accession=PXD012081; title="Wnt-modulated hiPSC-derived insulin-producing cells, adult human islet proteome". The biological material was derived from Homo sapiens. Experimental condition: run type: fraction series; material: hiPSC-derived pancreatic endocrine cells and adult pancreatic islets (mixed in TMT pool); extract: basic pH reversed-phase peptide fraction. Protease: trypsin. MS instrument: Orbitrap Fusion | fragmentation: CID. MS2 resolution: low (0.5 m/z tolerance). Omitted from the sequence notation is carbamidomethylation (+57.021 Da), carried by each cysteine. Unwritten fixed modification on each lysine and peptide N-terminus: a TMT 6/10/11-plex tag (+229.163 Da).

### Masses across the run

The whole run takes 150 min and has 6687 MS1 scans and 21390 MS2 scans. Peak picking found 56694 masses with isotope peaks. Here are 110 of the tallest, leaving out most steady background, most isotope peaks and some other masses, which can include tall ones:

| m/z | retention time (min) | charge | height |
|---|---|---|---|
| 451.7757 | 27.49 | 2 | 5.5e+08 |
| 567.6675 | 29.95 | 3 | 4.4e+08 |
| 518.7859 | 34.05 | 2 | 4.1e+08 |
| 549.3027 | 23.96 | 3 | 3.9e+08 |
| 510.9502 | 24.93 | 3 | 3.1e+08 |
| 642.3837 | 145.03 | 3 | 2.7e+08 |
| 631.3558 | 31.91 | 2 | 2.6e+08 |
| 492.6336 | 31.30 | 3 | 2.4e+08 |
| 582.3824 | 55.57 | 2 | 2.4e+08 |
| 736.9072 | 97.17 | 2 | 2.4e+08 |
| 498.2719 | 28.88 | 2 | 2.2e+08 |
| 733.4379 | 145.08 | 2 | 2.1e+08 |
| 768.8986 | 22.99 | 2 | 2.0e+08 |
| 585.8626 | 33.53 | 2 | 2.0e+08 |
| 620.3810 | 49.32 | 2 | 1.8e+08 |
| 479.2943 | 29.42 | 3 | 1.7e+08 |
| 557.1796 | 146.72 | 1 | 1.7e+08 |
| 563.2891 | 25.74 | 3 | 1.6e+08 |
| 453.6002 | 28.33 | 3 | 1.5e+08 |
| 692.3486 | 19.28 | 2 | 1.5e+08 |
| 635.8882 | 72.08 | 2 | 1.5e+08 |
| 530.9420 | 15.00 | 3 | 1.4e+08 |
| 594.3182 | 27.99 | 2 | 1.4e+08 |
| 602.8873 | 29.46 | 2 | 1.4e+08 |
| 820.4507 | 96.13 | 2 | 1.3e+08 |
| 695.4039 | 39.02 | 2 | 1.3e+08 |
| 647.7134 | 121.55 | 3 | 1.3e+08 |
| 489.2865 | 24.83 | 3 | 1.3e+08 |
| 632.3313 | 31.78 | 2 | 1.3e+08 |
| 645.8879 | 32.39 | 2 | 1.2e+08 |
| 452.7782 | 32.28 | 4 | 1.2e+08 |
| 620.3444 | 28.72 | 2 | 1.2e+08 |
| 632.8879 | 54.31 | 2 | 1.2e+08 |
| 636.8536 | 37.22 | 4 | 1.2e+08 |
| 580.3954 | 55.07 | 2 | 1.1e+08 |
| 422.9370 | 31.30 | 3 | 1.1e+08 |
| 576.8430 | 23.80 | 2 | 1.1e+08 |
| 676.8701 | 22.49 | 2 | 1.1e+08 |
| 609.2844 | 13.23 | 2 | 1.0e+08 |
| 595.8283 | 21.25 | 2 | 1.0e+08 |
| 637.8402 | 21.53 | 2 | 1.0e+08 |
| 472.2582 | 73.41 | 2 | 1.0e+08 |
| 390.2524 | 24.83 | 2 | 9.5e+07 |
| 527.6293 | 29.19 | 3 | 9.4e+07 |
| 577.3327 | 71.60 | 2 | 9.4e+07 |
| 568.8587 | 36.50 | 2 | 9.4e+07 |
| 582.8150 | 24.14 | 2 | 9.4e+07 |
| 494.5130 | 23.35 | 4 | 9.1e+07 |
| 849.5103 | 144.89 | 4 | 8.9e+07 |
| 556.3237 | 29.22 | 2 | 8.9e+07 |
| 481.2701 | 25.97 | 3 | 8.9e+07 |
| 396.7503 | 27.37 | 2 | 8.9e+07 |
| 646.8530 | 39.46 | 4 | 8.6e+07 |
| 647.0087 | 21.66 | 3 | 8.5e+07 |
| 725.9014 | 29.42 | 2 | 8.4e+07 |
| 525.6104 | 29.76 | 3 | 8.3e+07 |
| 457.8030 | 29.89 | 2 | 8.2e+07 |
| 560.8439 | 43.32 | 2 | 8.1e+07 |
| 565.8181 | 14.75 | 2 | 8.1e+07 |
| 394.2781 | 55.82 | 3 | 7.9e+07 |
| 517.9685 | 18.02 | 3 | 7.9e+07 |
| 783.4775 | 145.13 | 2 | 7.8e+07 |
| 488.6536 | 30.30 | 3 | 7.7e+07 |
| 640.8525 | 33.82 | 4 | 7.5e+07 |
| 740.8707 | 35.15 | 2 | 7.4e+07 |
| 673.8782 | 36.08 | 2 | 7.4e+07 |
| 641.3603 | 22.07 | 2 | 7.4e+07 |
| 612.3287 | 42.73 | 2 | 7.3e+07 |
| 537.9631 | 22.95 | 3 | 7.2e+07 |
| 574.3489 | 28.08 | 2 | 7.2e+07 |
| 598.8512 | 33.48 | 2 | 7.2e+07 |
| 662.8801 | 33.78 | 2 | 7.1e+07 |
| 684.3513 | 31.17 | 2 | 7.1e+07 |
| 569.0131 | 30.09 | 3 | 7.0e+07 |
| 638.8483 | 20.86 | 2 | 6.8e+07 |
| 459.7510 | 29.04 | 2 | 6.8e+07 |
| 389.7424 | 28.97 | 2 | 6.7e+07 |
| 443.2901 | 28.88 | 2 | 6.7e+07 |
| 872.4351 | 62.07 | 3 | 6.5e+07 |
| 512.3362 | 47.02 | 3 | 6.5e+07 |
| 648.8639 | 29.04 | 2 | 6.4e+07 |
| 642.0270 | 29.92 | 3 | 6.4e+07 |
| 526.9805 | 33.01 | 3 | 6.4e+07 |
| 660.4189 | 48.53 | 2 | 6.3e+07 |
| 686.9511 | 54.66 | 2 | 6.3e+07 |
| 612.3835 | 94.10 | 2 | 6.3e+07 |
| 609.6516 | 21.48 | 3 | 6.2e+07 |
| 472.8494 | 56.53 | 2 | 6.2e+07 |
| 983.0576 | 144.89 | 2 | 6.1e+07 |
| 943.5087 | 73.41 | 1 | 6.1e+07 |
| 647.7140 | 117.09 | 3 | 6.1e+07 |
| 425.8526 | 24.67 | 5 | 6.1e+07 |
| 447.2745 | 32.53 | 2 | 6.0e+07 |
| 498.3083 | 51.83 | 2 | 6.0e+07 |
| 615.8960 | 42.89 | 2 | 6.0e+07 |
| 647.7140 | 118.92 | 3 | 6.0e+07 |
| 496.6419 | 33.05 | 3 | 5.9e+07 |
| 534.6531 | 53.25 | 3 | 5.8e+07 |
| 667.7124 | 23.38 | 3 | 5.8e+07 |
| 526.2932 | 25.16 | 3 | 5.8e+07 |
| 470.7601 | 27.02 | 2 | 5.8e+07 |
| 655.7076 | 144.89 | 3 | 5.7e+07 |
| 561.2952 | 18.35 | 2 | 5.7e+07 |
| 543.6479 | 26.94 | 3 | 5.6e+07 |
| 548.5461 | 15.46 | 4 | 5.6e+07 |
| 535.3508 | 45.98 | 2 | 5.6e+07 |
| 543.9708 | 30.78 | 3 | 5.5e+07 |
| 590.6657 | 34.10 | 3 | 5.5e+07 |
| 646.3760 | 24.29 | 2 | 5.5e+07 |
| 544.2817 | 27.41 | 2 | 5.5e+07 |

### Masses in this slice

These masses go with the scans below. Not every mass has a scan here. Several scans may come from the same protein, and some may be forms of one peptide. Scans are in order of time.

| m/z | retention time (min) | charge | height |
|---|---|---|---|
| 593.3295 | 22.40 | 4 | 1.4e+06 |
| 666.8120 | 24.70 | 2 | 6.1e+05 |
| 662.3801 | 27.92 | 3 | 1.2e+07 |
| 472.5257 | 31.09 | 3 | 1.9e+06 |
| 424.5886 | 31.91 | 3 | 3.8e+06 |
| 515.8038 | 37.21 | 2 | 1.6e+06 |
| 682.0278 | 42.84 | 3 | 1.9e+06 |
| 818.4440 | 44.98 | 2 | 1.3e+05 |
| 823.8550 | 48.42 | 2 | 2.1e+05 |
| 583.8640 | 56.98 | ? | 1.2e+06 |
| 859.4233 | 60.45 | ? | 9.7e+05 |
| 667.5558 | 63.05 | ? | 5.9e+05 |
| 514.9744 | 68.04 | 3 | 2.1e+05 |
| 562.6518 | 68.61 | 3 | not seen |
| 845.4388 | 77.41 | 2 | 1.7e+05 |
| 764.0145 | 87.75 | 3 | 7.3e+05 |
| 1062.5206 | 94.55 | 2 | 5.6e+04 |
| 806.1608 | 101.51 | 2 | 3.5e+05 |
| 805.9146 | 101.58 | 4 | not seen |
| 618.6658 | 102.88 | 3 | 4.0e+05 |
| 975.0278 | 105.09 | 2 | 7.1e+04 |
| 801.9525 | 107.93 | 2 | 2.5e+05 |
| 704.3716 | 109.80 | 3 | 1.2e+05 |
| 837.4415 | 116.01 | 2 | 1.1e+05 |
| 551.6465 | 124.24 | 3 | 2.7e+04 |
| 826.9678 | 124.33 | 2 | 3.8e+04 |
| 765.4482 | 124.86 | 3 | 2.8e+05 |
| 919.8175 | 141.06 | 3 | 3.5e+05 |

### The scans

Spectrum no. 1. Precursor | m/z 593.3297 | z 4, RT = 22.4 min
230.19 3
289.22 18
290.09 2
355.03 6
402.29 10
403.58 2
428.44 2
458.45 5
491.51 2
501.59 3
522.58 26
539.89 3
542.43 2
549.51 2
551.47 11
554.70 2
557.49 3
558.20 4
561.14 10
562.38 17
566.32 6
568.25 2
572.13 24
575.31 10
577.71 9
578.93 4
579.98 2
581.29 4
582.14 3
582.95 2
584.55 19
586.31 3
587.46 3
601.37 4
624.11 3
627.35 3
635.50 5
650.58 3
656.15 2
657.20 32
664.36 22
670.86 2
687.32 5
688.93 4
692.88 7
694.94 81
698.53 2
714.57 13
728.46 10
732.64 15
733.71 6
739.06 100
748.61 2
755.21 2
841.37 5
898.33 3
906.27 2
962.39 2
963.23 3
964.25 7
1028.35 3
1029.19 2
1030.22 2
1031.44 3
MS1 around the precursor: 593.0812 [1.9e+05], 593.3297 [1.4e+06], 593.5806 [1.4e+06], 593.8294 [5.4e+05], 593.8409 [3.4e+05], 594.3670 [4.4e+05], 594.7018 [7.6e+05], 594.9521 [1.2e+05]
Rank 1: GDVGEKGPEGAPGKDGGR
How sure: very high, 99%
Explained peaks:
  289.22 y3
  402.29 b2
  522.58 y9^2+
  551.47 b7^2+
  562.38 y13^3+
  635.50 y11^2+
  657.20 y16^3+
  687.32 b5
  692.88 b10^2+
  694.94 b15^3+
  728.46 b11^2+

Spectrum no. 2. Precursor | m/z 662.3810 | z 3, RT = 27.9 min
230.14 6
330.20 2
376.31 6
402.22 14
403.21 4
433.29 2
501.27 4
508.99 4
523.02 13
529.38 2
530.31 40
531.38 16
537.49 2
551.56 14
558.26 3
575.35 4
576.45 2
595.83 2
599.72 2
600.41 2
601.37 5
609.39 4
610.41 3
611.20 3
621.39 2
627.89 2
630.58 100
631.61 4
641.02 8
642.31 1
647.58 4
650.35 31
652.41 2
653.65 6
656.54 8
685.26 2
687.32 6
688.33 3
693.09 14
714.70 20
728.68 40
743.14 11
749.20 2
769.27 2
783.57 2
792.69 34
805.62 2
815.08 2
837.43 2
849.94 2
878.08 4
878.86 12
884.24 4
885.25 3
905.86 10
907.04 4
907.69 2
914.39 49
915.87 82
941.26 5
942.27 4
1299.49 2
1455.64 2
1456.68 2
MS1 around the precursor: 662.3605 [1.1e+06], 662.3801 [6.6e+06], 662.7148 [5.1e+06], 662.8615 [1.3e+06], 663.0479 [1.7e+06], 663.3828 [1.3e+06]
Against scan 1, this peptide measures about 385.17 Da lighter. Shared peaks include that scan's b2, b5, b7^2+, b10^2+ and b11^2+.
Rank 1: GDVGEKGPEGAPGK
How sure: very high, 99%
Explained peaks:
  376.31 y1
  402.22 b2
  403.21 b2 iso1
  433.29 y2
  501.27 b3
  523.02 b6^2+
  530.31 y3
  531.38 y3 iso1
  551.56 b7^2+
  558.26 b4
  601.37 y4
  641.02 y9-H2O^2+
  650.35 y9^2+
  687.32 b5
  688.33 b5 iso1
  693.09 b10^2+
  714.70 y10^2+
  728.68 b11^2+
  743.14 y11^2+
  792.69 y12^2+
  849.94 y13^2+

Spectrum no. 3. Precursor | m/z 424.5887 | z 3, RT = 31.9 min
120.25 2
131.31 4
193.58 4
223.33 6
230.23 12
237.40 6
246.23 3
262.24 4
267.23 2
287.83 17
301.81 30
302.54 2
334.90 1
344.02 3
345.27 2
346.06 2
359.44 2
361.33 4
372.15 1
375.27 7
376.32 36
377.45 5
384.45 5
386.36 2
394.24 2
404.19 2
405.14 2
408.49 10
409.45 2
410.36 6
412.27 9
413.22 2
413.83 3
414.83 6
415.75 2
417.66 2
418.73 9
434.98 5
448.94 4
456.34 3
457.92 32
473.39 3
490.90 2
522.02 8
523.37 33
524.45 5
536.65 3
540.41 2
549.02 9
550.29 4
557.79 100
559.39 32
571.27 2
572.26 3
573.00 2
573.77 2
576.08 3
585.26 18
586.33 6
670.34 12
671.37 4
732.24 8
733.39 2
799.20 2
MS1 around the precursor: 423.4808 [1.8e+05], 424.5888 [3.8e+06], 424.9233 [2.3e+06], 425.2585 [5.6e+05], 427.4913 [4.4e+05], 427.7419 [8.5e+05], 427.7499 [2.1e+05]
Rank 1: unassigned

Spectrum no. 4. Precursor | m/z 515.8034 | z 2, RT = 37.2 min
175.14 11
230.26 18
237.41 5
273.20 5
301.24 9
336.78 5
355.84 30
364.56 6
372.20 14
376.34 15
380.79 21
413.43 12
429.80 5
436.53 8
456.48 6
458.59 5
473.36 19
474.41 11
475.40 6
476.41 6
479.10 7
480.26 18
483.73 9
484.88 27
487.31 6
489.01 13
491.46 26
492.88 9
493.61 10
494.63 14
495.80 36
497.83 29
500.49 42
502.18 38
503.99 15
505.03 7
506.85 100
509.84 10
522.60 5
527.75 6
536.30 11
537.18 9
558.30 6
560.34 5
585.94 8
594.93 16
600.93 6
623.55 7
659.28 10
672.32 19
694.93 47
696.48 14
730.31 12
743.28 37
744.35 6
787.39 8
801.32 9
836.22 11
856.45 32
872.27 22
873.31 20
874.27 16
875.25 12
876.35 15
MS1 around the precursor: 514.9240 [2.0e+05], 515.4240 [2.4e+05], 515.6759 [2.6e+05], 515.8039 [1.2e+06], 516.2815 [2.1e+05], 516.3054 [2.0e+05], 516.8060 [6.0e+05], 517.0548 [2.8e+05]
Rank 1: AAWNALR
How sure: very high, 99%
Explained peaks:
  175.14 y1
  273.20 a1
  301.24 b1
  372.20 b2
  473.36 y4
  506.85 precursor-H2O^2+
  558.30 b3
  659.28 y5
  672.32 b4
  730.31 y6
  743.28 b5
  744.35 b5 iso1
  856.45 b6

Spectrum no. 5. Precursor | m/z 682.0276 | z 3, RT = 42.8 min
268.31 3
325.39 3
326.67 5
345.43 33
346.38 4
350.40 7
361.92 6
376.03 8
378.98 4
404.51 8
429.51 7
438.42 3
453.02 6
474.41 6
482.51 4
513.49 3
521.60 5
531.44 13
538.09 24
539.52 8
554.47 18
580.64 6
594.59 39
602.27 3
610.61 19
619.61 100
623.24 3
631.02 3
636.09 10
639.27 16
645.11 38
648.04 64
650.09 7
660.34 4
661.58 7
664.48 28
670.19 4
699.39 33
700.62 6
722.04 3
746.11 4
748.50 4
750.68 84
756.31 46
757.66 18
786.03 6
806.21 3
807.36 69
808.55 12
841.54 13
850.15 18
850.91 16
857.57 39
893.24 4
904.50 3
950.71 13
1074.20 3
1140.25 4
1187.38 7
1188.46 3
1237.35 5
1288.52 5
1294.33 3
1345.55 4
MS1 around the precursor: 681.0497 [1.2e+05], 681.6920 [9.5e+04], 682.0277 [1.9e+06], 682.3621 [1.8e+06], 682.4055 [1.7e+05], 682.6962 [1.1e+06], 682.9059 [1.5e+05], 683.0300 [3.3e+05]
Rank 1: GPP[Oxidation]GPVGPP[Oxidation]GLTGPAGEP[Oxidation]GR
How sure: moderate, 70%
Could also be: something unlisted [very low, 30%]
Explained peaks:
  345.43 y3
  350.40 y7^2+
  378.98 y8^2+
  404.51 b7^2+
  429.51 y9^2+
  474.41 y4
  531.44 y5
  538.09 b10^2+
  554.47 b4
  594.59 b11^2+
  610.61 y13-H2O^2+
  619.61 y13^2+
  636.09 b12-H2O^2+
  639.27 y14-H2O^2+ or y14-NH3^2+
  645.11 b12^2+
  648.04 y14^2+
  664.48 b13-H2O^2+
  699.39 y7
  722.04 b14^2+
  746.11 y16^2+
  750.68 b6
  756.31 y8
  757.66 b15^2+
  786.03 b16^2+
  807.36 b7
  808.55 b7 iso1
  841.54 b17-H2O^2+
  857.57 y9
  904.50 b8

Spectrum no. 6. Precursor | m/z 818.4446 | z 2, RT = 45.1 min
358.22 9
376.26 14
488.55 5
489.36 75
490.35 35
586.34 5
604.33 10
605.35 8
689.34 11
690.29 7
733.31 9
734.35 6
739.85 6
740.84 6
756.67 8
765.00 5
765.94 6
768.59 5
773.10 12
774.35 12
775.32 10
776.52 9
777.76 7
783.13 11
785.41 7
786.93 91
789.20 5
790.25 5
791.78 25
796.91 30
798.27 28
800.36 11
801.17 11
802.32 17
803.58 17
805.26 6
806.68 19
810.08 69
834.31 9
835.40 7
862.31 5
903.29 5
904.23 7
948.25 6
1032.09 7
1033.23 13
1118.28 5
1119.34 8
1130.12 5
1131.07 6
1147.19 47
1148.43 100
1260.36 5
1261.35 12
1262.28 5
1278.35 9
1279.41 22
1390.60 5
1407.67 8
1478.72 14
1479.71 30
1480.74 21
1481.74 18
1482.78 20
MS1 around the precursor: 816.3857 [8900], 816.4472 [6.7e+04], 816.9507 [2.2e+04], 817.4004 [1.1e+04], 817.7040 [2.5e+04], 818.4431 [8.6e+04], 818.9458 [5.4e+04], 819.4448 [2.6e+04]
Rank 1: QCGNLTEDLK
How sure: very high, 99%
Explained peaks:
  358.22 b1
  376.26 y1
  489.36 y2
  586.34 y3-H2O
  604.33 y3
  689.34 b4
  733.31 y4
  734.35 y4 iso1
  785.41 b5-NH3
  802.32 b5

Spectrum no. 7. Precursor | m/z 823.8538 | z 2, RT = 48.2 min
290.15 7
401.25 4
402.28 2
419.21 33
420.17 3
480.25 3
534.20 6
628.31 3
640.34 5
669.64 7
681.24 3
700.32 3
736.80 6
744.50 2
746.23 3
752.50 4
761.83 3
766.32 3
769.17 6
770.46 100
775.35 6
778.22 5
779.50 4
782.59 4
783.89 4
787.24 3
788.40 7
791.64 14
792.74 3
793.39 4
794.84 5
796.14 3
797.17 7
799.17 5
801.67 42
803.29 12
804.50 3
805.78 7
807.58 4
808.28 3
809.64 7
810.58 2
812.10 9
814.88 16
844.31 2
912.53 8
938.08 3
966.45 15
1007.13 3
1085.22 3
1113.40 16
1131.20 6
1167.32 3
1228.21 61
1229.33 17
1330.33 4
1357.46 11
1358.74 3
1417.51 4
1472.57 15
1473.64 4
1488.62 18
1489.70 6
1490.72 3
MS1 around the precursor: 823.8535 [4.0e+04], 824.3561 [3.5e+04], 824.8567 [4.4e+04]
Rank 1: SYCYYFN[Deamidated]EDR
How sure: very high, 99%
Explained peaks:
  290.15 y2
  401.25 y3-H2O
  419.21 y3
  420.17 y3 iso1
  480.25 b2
  534.20 y4
  640.34 b3
  681.24 y5
  775.35 a4
  803.29 b4
  814.88 precursor-H2O^2+
  844.31 y6
  966.45 b5
  1113.40 b6
  1357.46 b8
  1472.57 b9
  1473.64 b9 iso1

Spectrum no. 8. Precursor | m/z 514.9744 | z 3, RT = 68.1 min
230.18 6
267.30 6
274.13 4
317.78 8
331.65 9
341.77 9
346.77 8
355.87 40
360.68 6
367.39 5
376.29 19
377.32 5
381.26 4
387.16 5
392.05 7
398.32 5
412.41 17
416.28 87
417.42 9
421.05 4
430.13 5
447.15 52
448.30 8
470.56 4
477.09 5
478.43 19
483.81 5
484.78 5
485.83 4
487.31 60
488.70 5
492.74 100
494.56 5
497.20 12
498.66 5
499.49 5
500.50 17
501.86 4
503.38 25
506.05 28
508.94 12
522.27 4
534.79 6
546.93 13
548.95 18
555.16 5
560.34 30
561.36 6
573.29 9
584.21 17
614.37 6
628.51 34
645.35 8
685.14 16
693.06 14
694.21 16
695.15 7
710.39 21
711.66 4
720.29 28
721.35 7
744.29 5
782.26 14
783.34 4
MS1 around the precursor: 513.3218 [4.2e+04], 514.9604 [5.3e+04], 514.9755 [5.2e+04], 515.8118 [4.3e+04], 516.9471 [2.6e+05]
Rank 1: ELTHLCLAK
How sure: very high, 99%
Explained peaks:
  346.77 b4-H2O^2+
  355.87 b4^2+
  360.68 y4^2+
  376.29 y1
  377.32 y1 iso1
  412.41 b5^2+
  447.15 y2
  448.30 y2 iso1
  492.74 b6^2+
  508.94 precursor-H2O^3+
  548.95 b7^2+
  560.34 y3
  561.36 y3 iso1
  573.29 b3
  710.39 b4
  720.29 y4
  721.35 y4 iso1

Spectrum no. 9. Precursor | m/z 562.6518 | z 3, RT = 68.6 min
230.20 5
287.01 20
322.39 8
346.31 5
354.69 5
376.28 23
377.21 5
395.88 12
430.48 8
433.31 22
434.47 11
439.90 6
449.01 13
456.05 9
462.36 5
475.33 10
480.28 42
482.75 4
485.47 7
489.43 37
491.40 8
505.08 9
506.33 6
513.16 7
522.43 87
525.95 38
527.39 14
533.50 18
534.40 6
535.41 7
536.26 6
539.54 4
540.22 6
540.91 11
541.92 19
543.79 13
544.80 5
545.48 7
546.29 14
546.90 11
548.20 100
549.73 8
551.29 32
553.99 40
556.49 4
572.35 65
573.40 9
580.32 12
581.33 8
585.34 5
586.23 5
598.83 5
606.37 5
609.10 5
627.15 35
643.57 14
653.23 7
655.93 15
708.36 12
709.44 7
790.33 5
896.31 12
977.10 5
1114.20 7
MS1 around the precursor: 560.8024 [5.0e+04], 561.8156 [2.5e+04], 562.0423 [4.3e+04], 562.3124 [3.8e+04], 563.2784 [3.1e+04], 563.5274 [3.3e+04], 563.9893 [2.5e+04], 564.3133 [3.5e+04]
Rank 1: YLM[Oxidation]SGVM[Oxidation]APVK
How sure: very high, 99%
Explained peaks:
  287.01 y3^2+
  322.39 y4^2+
  376.28 y1
  377.21 y1 iso1
  395.88 y5^2+
  439.90 b6-H2O^2+
  449.01 b6^2+
  475.33 y2
  522.43 b7^2+
  572.35 y3
  573.40 y3 iso1
  606.37 b9^2+
  643.57 y4
  653.23 b3
  655.93 b10^2+
  790.33 y5
  896.31 b6

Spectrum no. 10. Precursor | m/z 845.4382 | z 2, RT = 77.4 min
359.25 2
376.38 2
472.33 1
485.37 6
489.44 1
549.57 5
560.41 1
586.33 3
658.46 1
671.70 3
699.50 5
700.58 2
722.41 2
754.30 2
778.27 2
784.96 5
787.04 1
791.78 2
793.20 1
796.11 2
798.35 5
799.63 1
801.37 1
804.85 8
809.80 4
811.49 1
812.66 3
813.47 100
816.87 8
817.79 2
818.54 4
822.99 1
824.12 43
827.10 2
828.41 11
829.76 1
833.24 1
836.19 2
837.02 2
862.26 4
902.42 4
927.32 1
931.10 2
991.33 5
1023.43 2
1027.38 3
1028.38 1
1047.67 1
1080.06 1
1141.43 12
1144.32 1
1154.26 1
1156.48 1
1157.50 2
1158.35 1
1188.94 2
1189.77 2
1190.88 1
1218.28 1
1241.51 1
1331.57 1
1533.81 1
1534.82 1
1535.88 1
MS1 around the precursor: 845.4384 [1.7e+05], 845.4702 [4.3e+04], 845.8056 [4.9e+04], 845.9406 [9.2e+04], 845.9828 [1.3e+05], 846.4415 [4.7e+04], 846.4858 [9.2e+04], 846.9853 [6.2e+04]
Rank 1: ELNIEPTDLM[Oxidation]NR
How sure: high, 90%
Explained peaks:
  586.33 b3
  699.50 b4
  700.58 b4 iso1
  828.41 b5
  862.26 y7
  991.33 y8
  1141.43 b8

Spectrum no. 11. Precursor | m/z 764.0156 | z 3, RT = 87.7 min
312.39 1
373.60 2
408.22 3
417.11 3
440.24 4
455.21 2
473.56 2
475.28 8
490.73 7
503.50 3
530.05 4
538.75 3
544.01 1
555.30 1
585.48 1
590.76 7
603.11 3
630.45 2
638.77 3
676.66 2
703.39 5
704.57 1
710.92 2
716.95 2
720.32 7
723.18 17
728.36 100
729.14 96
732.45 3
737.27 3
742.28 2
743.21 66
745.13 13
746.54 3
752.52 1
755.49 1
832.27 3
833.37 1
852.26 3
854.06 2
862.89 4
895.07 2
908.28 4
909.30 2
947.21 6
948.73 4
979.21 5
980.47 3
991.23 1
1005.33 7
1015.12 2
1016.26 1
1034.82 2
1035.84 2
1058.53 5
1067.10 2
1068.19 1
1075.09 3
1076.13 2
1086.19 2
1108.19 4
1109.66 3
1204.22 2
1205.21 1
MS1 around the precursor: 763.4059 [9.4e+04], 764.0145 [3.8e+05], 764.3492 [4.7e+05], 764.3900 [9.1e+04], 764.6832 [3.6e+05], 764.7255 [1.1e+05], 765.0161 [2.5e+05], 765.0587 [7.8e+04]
Rank 1: not identified

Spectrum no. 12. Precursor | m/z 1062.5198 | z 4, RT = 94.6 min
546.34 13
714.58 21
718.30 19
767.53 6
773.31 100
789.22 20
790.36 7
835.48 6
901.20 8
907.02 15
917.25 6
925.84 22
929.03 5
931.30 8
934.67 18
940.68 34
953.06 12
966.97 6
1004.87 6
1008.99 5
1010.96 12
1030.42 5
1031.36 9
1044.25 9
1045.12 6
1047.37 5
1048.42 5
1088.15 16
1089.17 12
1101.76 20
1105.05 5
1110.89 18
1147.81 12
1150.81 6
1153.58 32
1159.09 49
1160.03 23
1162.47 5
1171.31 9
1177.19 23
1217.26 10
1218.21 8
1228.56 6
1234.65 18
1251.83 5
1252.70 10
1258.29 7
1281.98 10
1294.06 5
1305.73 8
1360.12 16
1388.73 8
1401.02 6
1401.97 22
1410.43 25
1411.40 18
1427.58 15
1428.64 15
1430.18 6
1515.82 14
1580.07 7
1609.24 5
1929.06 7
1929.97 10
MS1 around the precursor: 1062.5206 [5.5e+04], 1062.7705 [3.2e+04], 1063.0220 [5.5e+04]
Rank 1: FREIQQELSSGRNEGQLN[Deamidated]GETNTPIEGNQAGDAAASAR at M+1
How sure: moderate, 70%
Could also be: FREIQQELSSGRN[Deamidated]EGQLNGETNTPIEGNQAGDAAASAR at M+1 [very low, 10%]; something unlisted [very low, 20%]
Explained peaks (best match):
  546.34 y6
  714.58 y15^2+
  718.30 y8
  773.31 b18^3+
  789.22 y9
  790.36 y9 iso1
  907.02 b22^3+
  917.25 y10
  940.68 b23^3+
  1031.36 y11
  1101.76 b17^2+
  1110.89 b28^3+
  1153.58 b29^3+
  1159.09 b18^2+
  1177.19 b30^3+
  1217.26 y13
  1218.21 y13 iso1
  1360.12 b22^2+
  1401.02 b23-H2O^2+
  1410.43 b23^2+ or y15-NH3
  1427.58 y15
  1428.64 y15 iso1
  1580.07 b26^2+
  1929.97 y20

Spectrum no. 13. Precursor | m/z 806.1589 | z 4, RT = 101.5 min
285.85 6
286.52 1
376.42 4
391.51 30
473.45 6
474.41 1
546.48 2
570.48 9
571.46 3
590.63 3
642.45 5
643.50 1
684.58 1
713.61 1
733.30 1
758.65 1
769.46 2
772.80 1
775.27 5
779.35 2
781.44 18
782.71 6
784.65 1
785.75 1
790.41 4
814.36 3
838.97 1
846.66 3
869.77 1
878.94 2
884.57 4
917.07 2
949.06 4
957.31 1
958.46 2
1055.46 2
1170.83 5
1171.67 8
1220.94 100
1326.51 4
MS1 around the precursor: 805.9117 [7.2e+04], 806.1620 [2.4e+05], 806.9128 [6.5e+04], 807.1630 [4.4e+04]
Rank 1: ADLIPYQDSPEGPDHSSASSGVPNPPK at M+1
How sure: high, 85%
Could also be: something unlisted [very low, 15%]
Explained peaks:
  285.85 y3^2+
  376.42 y1
  391.51 y5^2+
  473.45 y2
  474.41 y2 iso1
  570.48 y3
  571.46 y3 iso1
  642.45 b4
  643.50 b4 iso1
  781.44 y5
  884.57 b6-H2O
  1220.94 b22^2+
  1326.51 b24^2+

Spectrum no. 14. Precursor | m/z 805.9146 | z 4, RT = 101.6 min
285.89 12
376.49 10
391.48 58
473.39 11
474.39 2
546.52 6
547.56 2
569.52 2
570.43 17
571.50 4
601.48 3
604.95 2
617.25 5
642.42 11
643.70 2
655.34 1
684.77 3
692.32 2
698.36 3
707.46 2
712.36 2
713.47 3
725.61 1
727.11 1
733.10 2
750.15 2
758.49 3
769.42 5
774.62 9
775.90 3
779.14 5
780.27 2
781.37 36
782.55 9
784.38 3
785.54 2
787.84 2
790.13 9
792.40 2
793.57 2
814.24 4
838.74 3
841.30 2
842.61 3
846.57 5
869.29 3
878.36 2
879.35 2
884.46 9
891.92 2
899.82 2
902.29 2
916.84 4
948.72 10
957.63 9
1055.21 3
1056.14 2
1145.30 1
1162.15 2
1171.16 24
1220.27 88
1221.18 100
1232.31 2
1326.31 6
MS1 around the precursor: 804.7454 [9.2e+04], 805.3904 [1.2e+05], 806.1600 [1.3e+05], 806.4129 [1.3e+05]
Rank 1: ADLIPYQDSPEGPDHSSASSGVPNPPK
How sure: high, 90%
Explained peaks:
  285.89 y3^2+
  376.49 y1
  391.48 y5^2+
  473.39 y2
  474.39 y2 iso1
  570.43 y3
  571.50 y3 iso1
  642.42 b4
  781.37 y5
  782.55 y5 iso1
  884.46 b6-H2O
  1171.16 b21^2+
  1220.27 b22^2+
  1326.31 b24^2+

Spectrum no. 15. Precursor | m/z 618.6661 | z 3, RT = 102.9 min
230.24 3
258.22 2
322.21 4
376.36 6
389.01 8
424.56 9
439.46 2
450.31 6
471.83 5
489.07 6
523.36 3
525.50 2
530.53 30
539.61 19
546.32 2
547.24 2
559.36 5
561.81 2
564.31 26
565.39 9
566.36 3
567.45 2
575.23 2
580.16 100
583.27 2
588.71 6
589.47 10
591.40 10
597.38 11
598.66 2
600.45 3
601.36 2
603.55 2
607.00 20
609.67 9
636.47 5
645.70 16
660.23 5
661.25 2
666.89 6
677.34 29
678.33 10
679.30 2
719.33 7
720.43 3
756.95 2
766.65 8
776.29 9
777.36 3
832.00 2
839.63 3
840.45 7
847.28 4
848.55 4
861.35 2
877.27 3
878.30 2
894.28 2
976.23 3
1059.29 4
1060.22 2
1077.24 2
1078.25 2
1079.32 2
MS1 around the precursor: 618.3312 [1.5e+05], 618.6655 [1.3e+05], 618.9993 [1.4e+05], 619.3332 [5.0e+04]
Rank 1: YNVLGAETVLNQM[Oxidation]R at M+1
How sure: high, 90%
Explained peaks:
  322.21 y2
  439.46 y7^2+
  450.31 y3
  530.53 b8-H2O^2+ or y9-H2O^2+
  539.61 y9^2+ or b8^2+
  547.24 y4-NH3
  564.31 y4
  565.39 y4 iso1
  580.16 b9-H2O^2+
  645.70 b10^2+
  660.23 y5-NH3
  661.25 y5-NH3 iso1
  677.34 y5
  678.33 y5 iso1
  719.33 b4
  720.43 b4 iso1
  766.65 b12^2+
  776.29 y6 or b5
  877.27 y7
  878.30 y7 iso1

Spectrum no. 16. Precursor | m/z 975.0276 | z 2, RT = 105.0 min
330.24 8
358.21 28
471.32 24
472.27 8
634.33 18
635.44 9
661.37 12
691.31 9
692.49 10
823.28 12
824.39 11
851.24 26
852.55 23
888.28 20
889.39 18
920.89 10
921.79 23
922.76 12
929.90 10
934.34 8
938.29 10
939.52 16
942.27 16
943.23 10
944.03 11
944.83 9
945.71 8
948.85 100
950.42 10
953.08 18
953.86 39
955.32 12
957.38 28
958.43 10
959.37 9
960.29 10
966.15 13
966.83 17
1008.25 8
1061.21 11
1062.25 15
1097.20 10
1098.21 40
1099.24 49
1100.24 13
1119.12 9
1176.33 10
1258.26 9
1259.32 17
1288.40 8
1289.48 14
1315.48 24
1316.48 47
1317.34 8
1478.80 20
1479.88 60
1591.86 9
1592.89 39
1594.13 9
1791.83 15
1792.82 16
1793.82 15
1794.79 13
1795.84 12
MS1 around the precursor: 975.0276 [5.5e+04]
Rank 1: QIYGCPLGGIGGGTITR
How sure: very high, 99%
Explained peaks:
  330.24 a1
  358.21 b1
  471.32 b2
  634.33 b3
  635.44 b3 iso1
  661.37 y7
  691.31 b4
  823.28 a5
  851.24 b5
  888.28 y10
  966.15 precursor-H2O^2+
  1098.21 y12
  1315.48 y14
  1478.80 y15
  1591.86 y16

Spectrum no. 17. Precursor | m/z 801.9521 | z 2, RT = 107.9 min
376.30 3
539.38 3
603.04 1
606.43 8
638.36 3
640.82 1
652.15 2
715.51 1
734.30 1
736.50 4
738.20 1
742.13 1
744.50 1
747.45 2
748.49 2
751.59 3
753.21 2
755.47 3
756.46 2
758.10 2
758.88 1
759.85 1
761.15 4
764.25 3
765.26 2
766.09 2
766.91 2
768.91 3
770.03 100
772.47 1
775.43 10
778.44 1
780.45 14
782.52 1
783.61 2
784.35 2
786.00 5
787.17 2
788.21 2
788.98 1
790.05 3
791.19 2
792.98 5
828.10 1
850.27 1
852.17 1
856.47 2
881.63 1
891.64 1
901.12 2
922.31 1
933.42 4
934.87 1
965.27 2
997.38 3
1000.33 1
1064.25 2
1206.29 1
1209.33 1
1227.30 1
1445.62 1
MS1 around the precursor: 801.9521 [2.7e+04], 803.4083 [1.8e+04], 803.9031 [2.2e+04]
Rank 1: NFDM[Oxidation]VIVYK
How sure: high, 90%
Explained peaks:
  376.30 y1
  539.38 y2
  606.43 b3
  638.36 y3
  736.50 b4-NH3
  751.59 y4
  753.21 b4
  792.98 precursor-H2O^2+

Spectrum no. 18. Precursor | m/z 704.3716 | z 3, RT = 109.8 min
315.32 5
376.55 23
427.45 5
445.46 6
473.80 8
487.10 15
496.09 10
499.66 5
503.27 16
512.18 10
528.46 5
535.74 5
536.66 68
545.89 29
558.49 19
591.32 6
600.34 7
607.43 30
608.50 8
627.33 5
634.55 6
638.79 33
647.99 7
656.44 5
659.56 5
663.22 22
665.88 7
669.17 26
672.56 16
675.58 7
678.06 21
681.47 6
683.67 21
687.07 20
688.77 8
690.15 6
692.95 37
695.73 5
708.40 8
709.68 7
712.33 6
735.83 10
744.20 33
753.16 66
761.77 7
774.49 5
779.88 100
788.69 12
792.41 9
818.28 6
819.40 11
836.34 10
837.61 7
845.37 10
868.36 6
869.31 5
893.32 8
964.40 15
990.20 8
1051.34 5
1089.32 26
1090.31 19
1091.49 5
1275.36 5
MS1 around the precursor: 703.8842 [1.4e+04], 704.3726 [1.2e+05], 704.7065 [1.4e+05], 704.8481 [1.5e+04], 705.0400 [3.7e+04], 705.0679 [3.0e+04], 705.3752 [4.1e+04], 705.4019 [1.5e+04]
Rank 1: VISACTEVWQTACK
How sure: very high, 99%
Explained peaks:
  376.55 y1
  487.10 b7-H2O^2+
  496.09 b7^2+
  512.18 y6^2+
  536.66 y2 or b8-H2O^2+
  600.34 b4
  607.43 y3
  608.50 y3 iso1
  638.79 b9^2+
  708.40 y4
  744.20 b11-H2O^2+
  753.16 b11^2+
  779.88 b12-H2O^2+
  788.69 b12^2+
  819.40 y5-NH3
  836.34 y5

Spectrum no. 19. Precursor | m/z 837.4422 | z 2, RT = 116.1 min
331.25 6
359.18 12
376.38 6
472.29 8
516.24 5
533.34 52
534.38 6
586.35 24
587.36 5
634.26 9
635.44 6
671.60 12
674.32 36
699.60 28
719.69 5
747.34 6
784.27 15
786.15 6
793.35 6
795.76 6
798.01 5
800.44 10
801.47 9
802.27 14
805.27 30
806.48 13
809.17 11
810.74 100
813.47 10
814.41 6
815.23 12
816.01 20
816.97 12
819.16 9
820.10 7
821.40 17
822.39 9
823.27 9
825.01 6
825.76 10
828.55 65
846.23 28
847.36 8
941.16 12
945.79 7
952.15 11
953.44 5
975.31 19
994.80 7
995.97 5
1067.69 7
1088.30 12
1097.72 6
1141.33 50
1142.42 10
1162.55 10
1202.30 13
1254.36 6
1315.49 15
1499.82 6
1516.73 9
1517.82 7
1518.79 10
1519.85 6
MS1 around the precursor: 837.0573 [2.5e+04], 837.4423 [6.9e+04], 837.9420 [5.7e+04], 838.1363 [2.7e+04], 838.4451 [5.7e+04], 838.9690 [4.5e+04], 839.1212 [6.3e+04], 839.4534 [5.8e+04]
Compared with scan 10, the neutral mass is about 15.99 Da lighter. The peaks in common include scan 10's b3 and b8. Shifted by that mass: scan 10's y7 to 846.23, y8 to 975.31.
Rank 1: ELNIEPTDLMNR
How sure: very high, 99%
Explained peaks:
  331.25 a1
  359.18 b1
  472.29 b2
  516.24 y4-NH3
  533.34 y4
  534.38 y4 iso1
  586.35 b3
  587.36 b3 iso1
  800.44 a5
  828.55 precursor-H2O^2+
  846.23 y7
  847.36 y7 iso1
  975.31 y8
  1088.30 y9
  1141.33 b8
  1142.42 b8 iso1
  1202.30 y10
  1254.36 b9
  1315.49 y11
  1499.82 b11

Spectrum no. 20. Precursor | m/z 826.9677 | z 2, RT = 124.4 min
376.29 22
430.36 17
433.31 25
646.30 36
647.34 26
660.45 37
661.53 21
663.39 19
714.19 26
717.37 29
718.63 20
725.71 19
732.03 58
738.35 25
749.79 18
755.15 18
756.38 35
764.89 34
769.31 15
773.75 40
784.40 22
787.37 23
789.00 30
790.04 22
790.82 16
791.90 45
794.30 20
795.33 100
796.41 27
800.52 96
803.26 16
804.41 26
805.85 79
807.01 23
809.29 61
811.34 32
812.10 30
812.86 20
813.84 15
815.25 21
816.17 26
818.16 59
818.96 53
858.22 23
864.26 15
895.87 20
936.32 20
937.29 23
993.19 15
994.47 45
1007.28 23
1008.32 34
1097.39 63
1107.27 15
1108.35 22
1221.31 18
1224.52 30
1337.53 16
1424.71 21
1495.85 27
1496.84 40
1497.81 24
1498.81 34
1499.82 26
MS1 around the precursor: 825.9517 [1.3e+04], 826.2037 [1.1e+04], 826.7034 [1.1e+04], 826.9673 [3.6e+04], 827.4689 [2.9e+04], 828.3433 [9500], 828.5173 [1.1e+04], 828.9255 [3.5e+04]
Rank 1: SLSEAFENLGK
How sure: high, 90%
Explained peaks:
  376.29 y1
  430.36 b2
  433.31 y2
  646.30 b4
  660.45 y4
  661.53 y4 iso1
  717.37 b5
  818.16 precursor-H2O^2+
  864.26 b6
  936.32 y6

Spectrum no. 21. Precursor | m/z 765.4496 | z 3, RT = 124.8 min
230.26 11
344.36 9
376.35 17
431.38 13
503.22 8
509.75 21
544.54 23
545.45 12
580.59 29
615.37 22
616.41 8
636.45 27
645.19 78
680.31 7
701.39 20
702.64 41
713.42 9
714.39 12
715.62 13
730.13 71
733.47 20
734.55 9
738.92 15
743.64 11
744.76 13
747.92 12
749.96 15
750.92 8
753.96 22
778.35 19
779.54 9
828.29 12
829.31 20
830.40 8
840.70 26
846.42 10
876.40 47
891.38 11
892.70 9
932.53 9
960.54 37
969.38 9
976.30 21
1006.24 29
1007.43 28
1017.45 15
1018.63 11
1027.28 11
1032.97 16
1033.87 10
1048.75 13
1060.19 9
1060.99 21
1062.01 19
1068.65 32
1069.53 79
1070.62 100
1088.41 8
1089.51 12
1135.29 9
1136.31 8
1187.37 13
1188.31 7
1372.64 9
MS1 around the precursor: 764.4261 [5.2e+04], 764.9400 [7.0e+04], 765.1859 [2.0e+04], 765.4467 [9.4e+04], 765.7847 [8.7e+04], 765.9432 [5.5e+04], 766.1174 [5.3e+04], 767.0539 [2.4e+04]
Rank 1: NSIAYLDEAAGNLKK
How sure: very high, 99%
Explained peaks:
  376.35 y1
  431.38 b2
  580.59 y7^2+
  615.37 b4
  616.41 b4 iso1
  645.19 y8^2+
  702.64 y9^2+
  733.47 y2
  734.55 y2 iso1
  778.35 b5
  779.54 b5 iso1
  840.70 y11^2+
  846.42 y3
  876.40 y12^2+
  891.38 b6
  932.53 y13^2+
  960.54 y4
  976.30 y14^2+
  1017.45 y5
  1018.63 y5 iso1
  1070.62 y6-H2O

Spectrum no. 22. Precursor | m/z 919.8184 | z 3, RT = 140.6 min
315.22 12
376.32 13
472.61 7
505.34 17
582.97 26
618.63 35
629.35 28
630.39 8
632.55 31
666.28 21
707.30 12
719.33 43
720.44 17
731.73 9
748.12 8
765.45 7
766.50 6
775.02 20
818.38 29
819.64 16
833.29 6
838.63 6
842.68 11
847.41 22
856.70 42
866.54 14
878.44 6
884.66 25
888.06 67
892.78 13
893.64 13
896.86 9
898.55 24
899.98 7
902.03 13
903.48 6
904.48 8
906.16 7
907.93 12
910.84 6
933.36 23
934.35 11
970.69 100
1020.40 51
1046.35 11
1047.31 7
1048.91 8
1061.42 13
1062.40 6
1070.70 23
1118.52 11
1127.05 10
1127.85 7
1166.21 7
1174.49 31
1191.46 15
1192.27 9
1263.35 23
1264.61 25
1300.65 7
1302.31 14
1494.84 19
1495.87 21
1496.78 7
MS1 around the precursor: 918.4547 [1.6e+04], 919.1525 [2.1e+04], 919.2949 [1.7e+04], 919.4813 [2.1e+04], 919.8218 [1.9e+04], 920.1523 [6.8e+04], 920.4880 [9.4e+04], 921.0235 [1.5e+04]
Rank 1: RQN[Deamidated]GEEGYVPTSYIDVTLEK
How sure: high, 95%
Explained peaks:
  315.22 b3^2+
  376.32 y1
  472.61 b6^2+
  505.34 y2
  582.97 b8^2+
  618.63 y3
  629.35 b3
  630.39 b3 iso1
  632.55 b9^2+
  719.33 y4
  720.44 y4 iso1
  731.73 b11^2+
  748.12 y11^2+
  775.02 b12^2+
  818.38 y5
  847.41 b13-H2O^2+
  856.70 b13^2+
  898.55 y14-H2O^2+
  907.93 y14^2+
  933.36 y6
  934.35 y6 iso1
  970.69 b15^2+
  1020.40 b16^2+
  1046.35 y7
  1047.31 y7 iso1
  1061.42 b17-H2O^2+
  1070.70 b17^2+
  1118.52 b18-NH3^2+ or b18-H2O^2+
  1127.05 b18^2+
  1191.46 b19^2+
  1494.84 y11
  1495.87 y11 iso1

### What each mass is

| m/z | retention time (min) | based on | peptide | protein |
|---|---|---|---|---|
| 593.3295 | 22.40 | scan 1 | GDVGEKGPEGAPGKDGGR | COL2A1 |
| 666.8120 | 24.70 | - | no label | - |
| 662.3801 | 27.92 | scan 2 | GDVGEKGPEGAPGK | COL2A1 |
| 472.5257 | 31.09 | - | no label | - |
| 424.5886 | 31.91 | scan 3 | no label | - |
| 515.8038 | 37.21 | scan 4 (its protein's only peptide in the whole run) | AAWNALR | OPA3 (rests on one peptide) |
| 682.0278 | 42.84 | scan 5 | GPP[Oxidation]GPVGPP[Oxidation]GLTGPAGEP[Oxidation]GR (uncertain) | COL2A1, if the peptide is right |
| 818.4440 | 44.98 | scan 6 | QCGNLTEDLK | KIF11 |
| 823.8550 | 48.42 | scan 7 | SYCYYFN[Deamidated]EDR | REG1A |
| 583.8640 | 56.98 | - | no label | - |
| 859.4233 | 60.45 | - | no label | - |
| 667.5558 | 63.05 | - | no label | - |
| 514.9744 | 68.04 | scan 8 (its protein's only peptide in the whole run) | ELTHLCLAK | NLRP2 (rests on one peptide) |
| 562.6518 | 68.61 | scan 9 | YLM[Oxidation]SGVM[Oxidation]APVK | GBA2 |
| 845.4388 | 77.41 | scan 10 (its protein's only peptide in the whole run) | ELNIEPTDLM[Oxidation]NR | PDE5A (rests on one peptide) |
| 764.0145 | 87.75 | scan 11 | no label | - |
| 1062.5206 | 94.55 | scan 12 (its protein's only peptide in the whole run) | FREIQQELSSGRNEGQLN[Deamidated]GETNTPIEGNQAGDAAASAR at M+1 (uncertain) | SON, if the peptide is right (rests on one peptide) |
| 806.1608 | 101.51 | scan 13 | ADLIPYQDSPEGPDHSSASSGVPNPPK at M+1 | GTF3C2 |
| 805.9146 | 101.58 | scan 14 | ADLIPYQDSPEGPDHSSASSGVPNPPK | GTF3C2 |
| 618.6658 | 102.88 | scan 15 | YNVLGAETVLNQM[Oxidation]R at M+1 | HNRNPUL2 |
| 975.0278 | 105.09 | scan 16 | QIYGCPLGGIGGGTITR | GBA2 |
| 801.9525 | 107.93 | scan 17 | NFDM[Oxidation]VIVYK | SUPT16H |
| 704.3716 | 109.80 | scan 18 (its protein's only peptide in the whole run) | VISACTEVWQTACK | FBXW2 (rests on one peptide) |
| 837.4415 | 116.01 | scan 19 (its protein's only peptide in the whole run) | ELNIEPTDLMNR | PDE5A (rests on one peptide) |
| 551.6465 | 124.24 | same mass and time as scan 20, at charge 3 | SLSEAFENLGK | HJURP |
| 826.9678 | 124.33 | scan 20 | SLSEAFENLGK | HJURP |
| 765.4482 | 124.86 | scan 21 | NSIAYLDEAAGNLKK | COL2A1 |
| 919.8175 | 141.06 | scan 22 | RQN[Deamidated]GEEGYVPTSYIDVTLEK | FNBP1L |

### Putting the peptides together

- Scans 1, 2 and 21: 3 peptides of Collagen alpha-1(II) chain (COL2A1, P02458). These scans cover residues 768-785 and 1395-1409 of its 1487 residues. Scan 5 may belong here too.
- Scans 9 and 16: 2 peptides of Non-lysosomal glucosylceramidase (GBA2, Q9HCG7). These scans cover residues 148-164 and 576-586 of its 927 residues.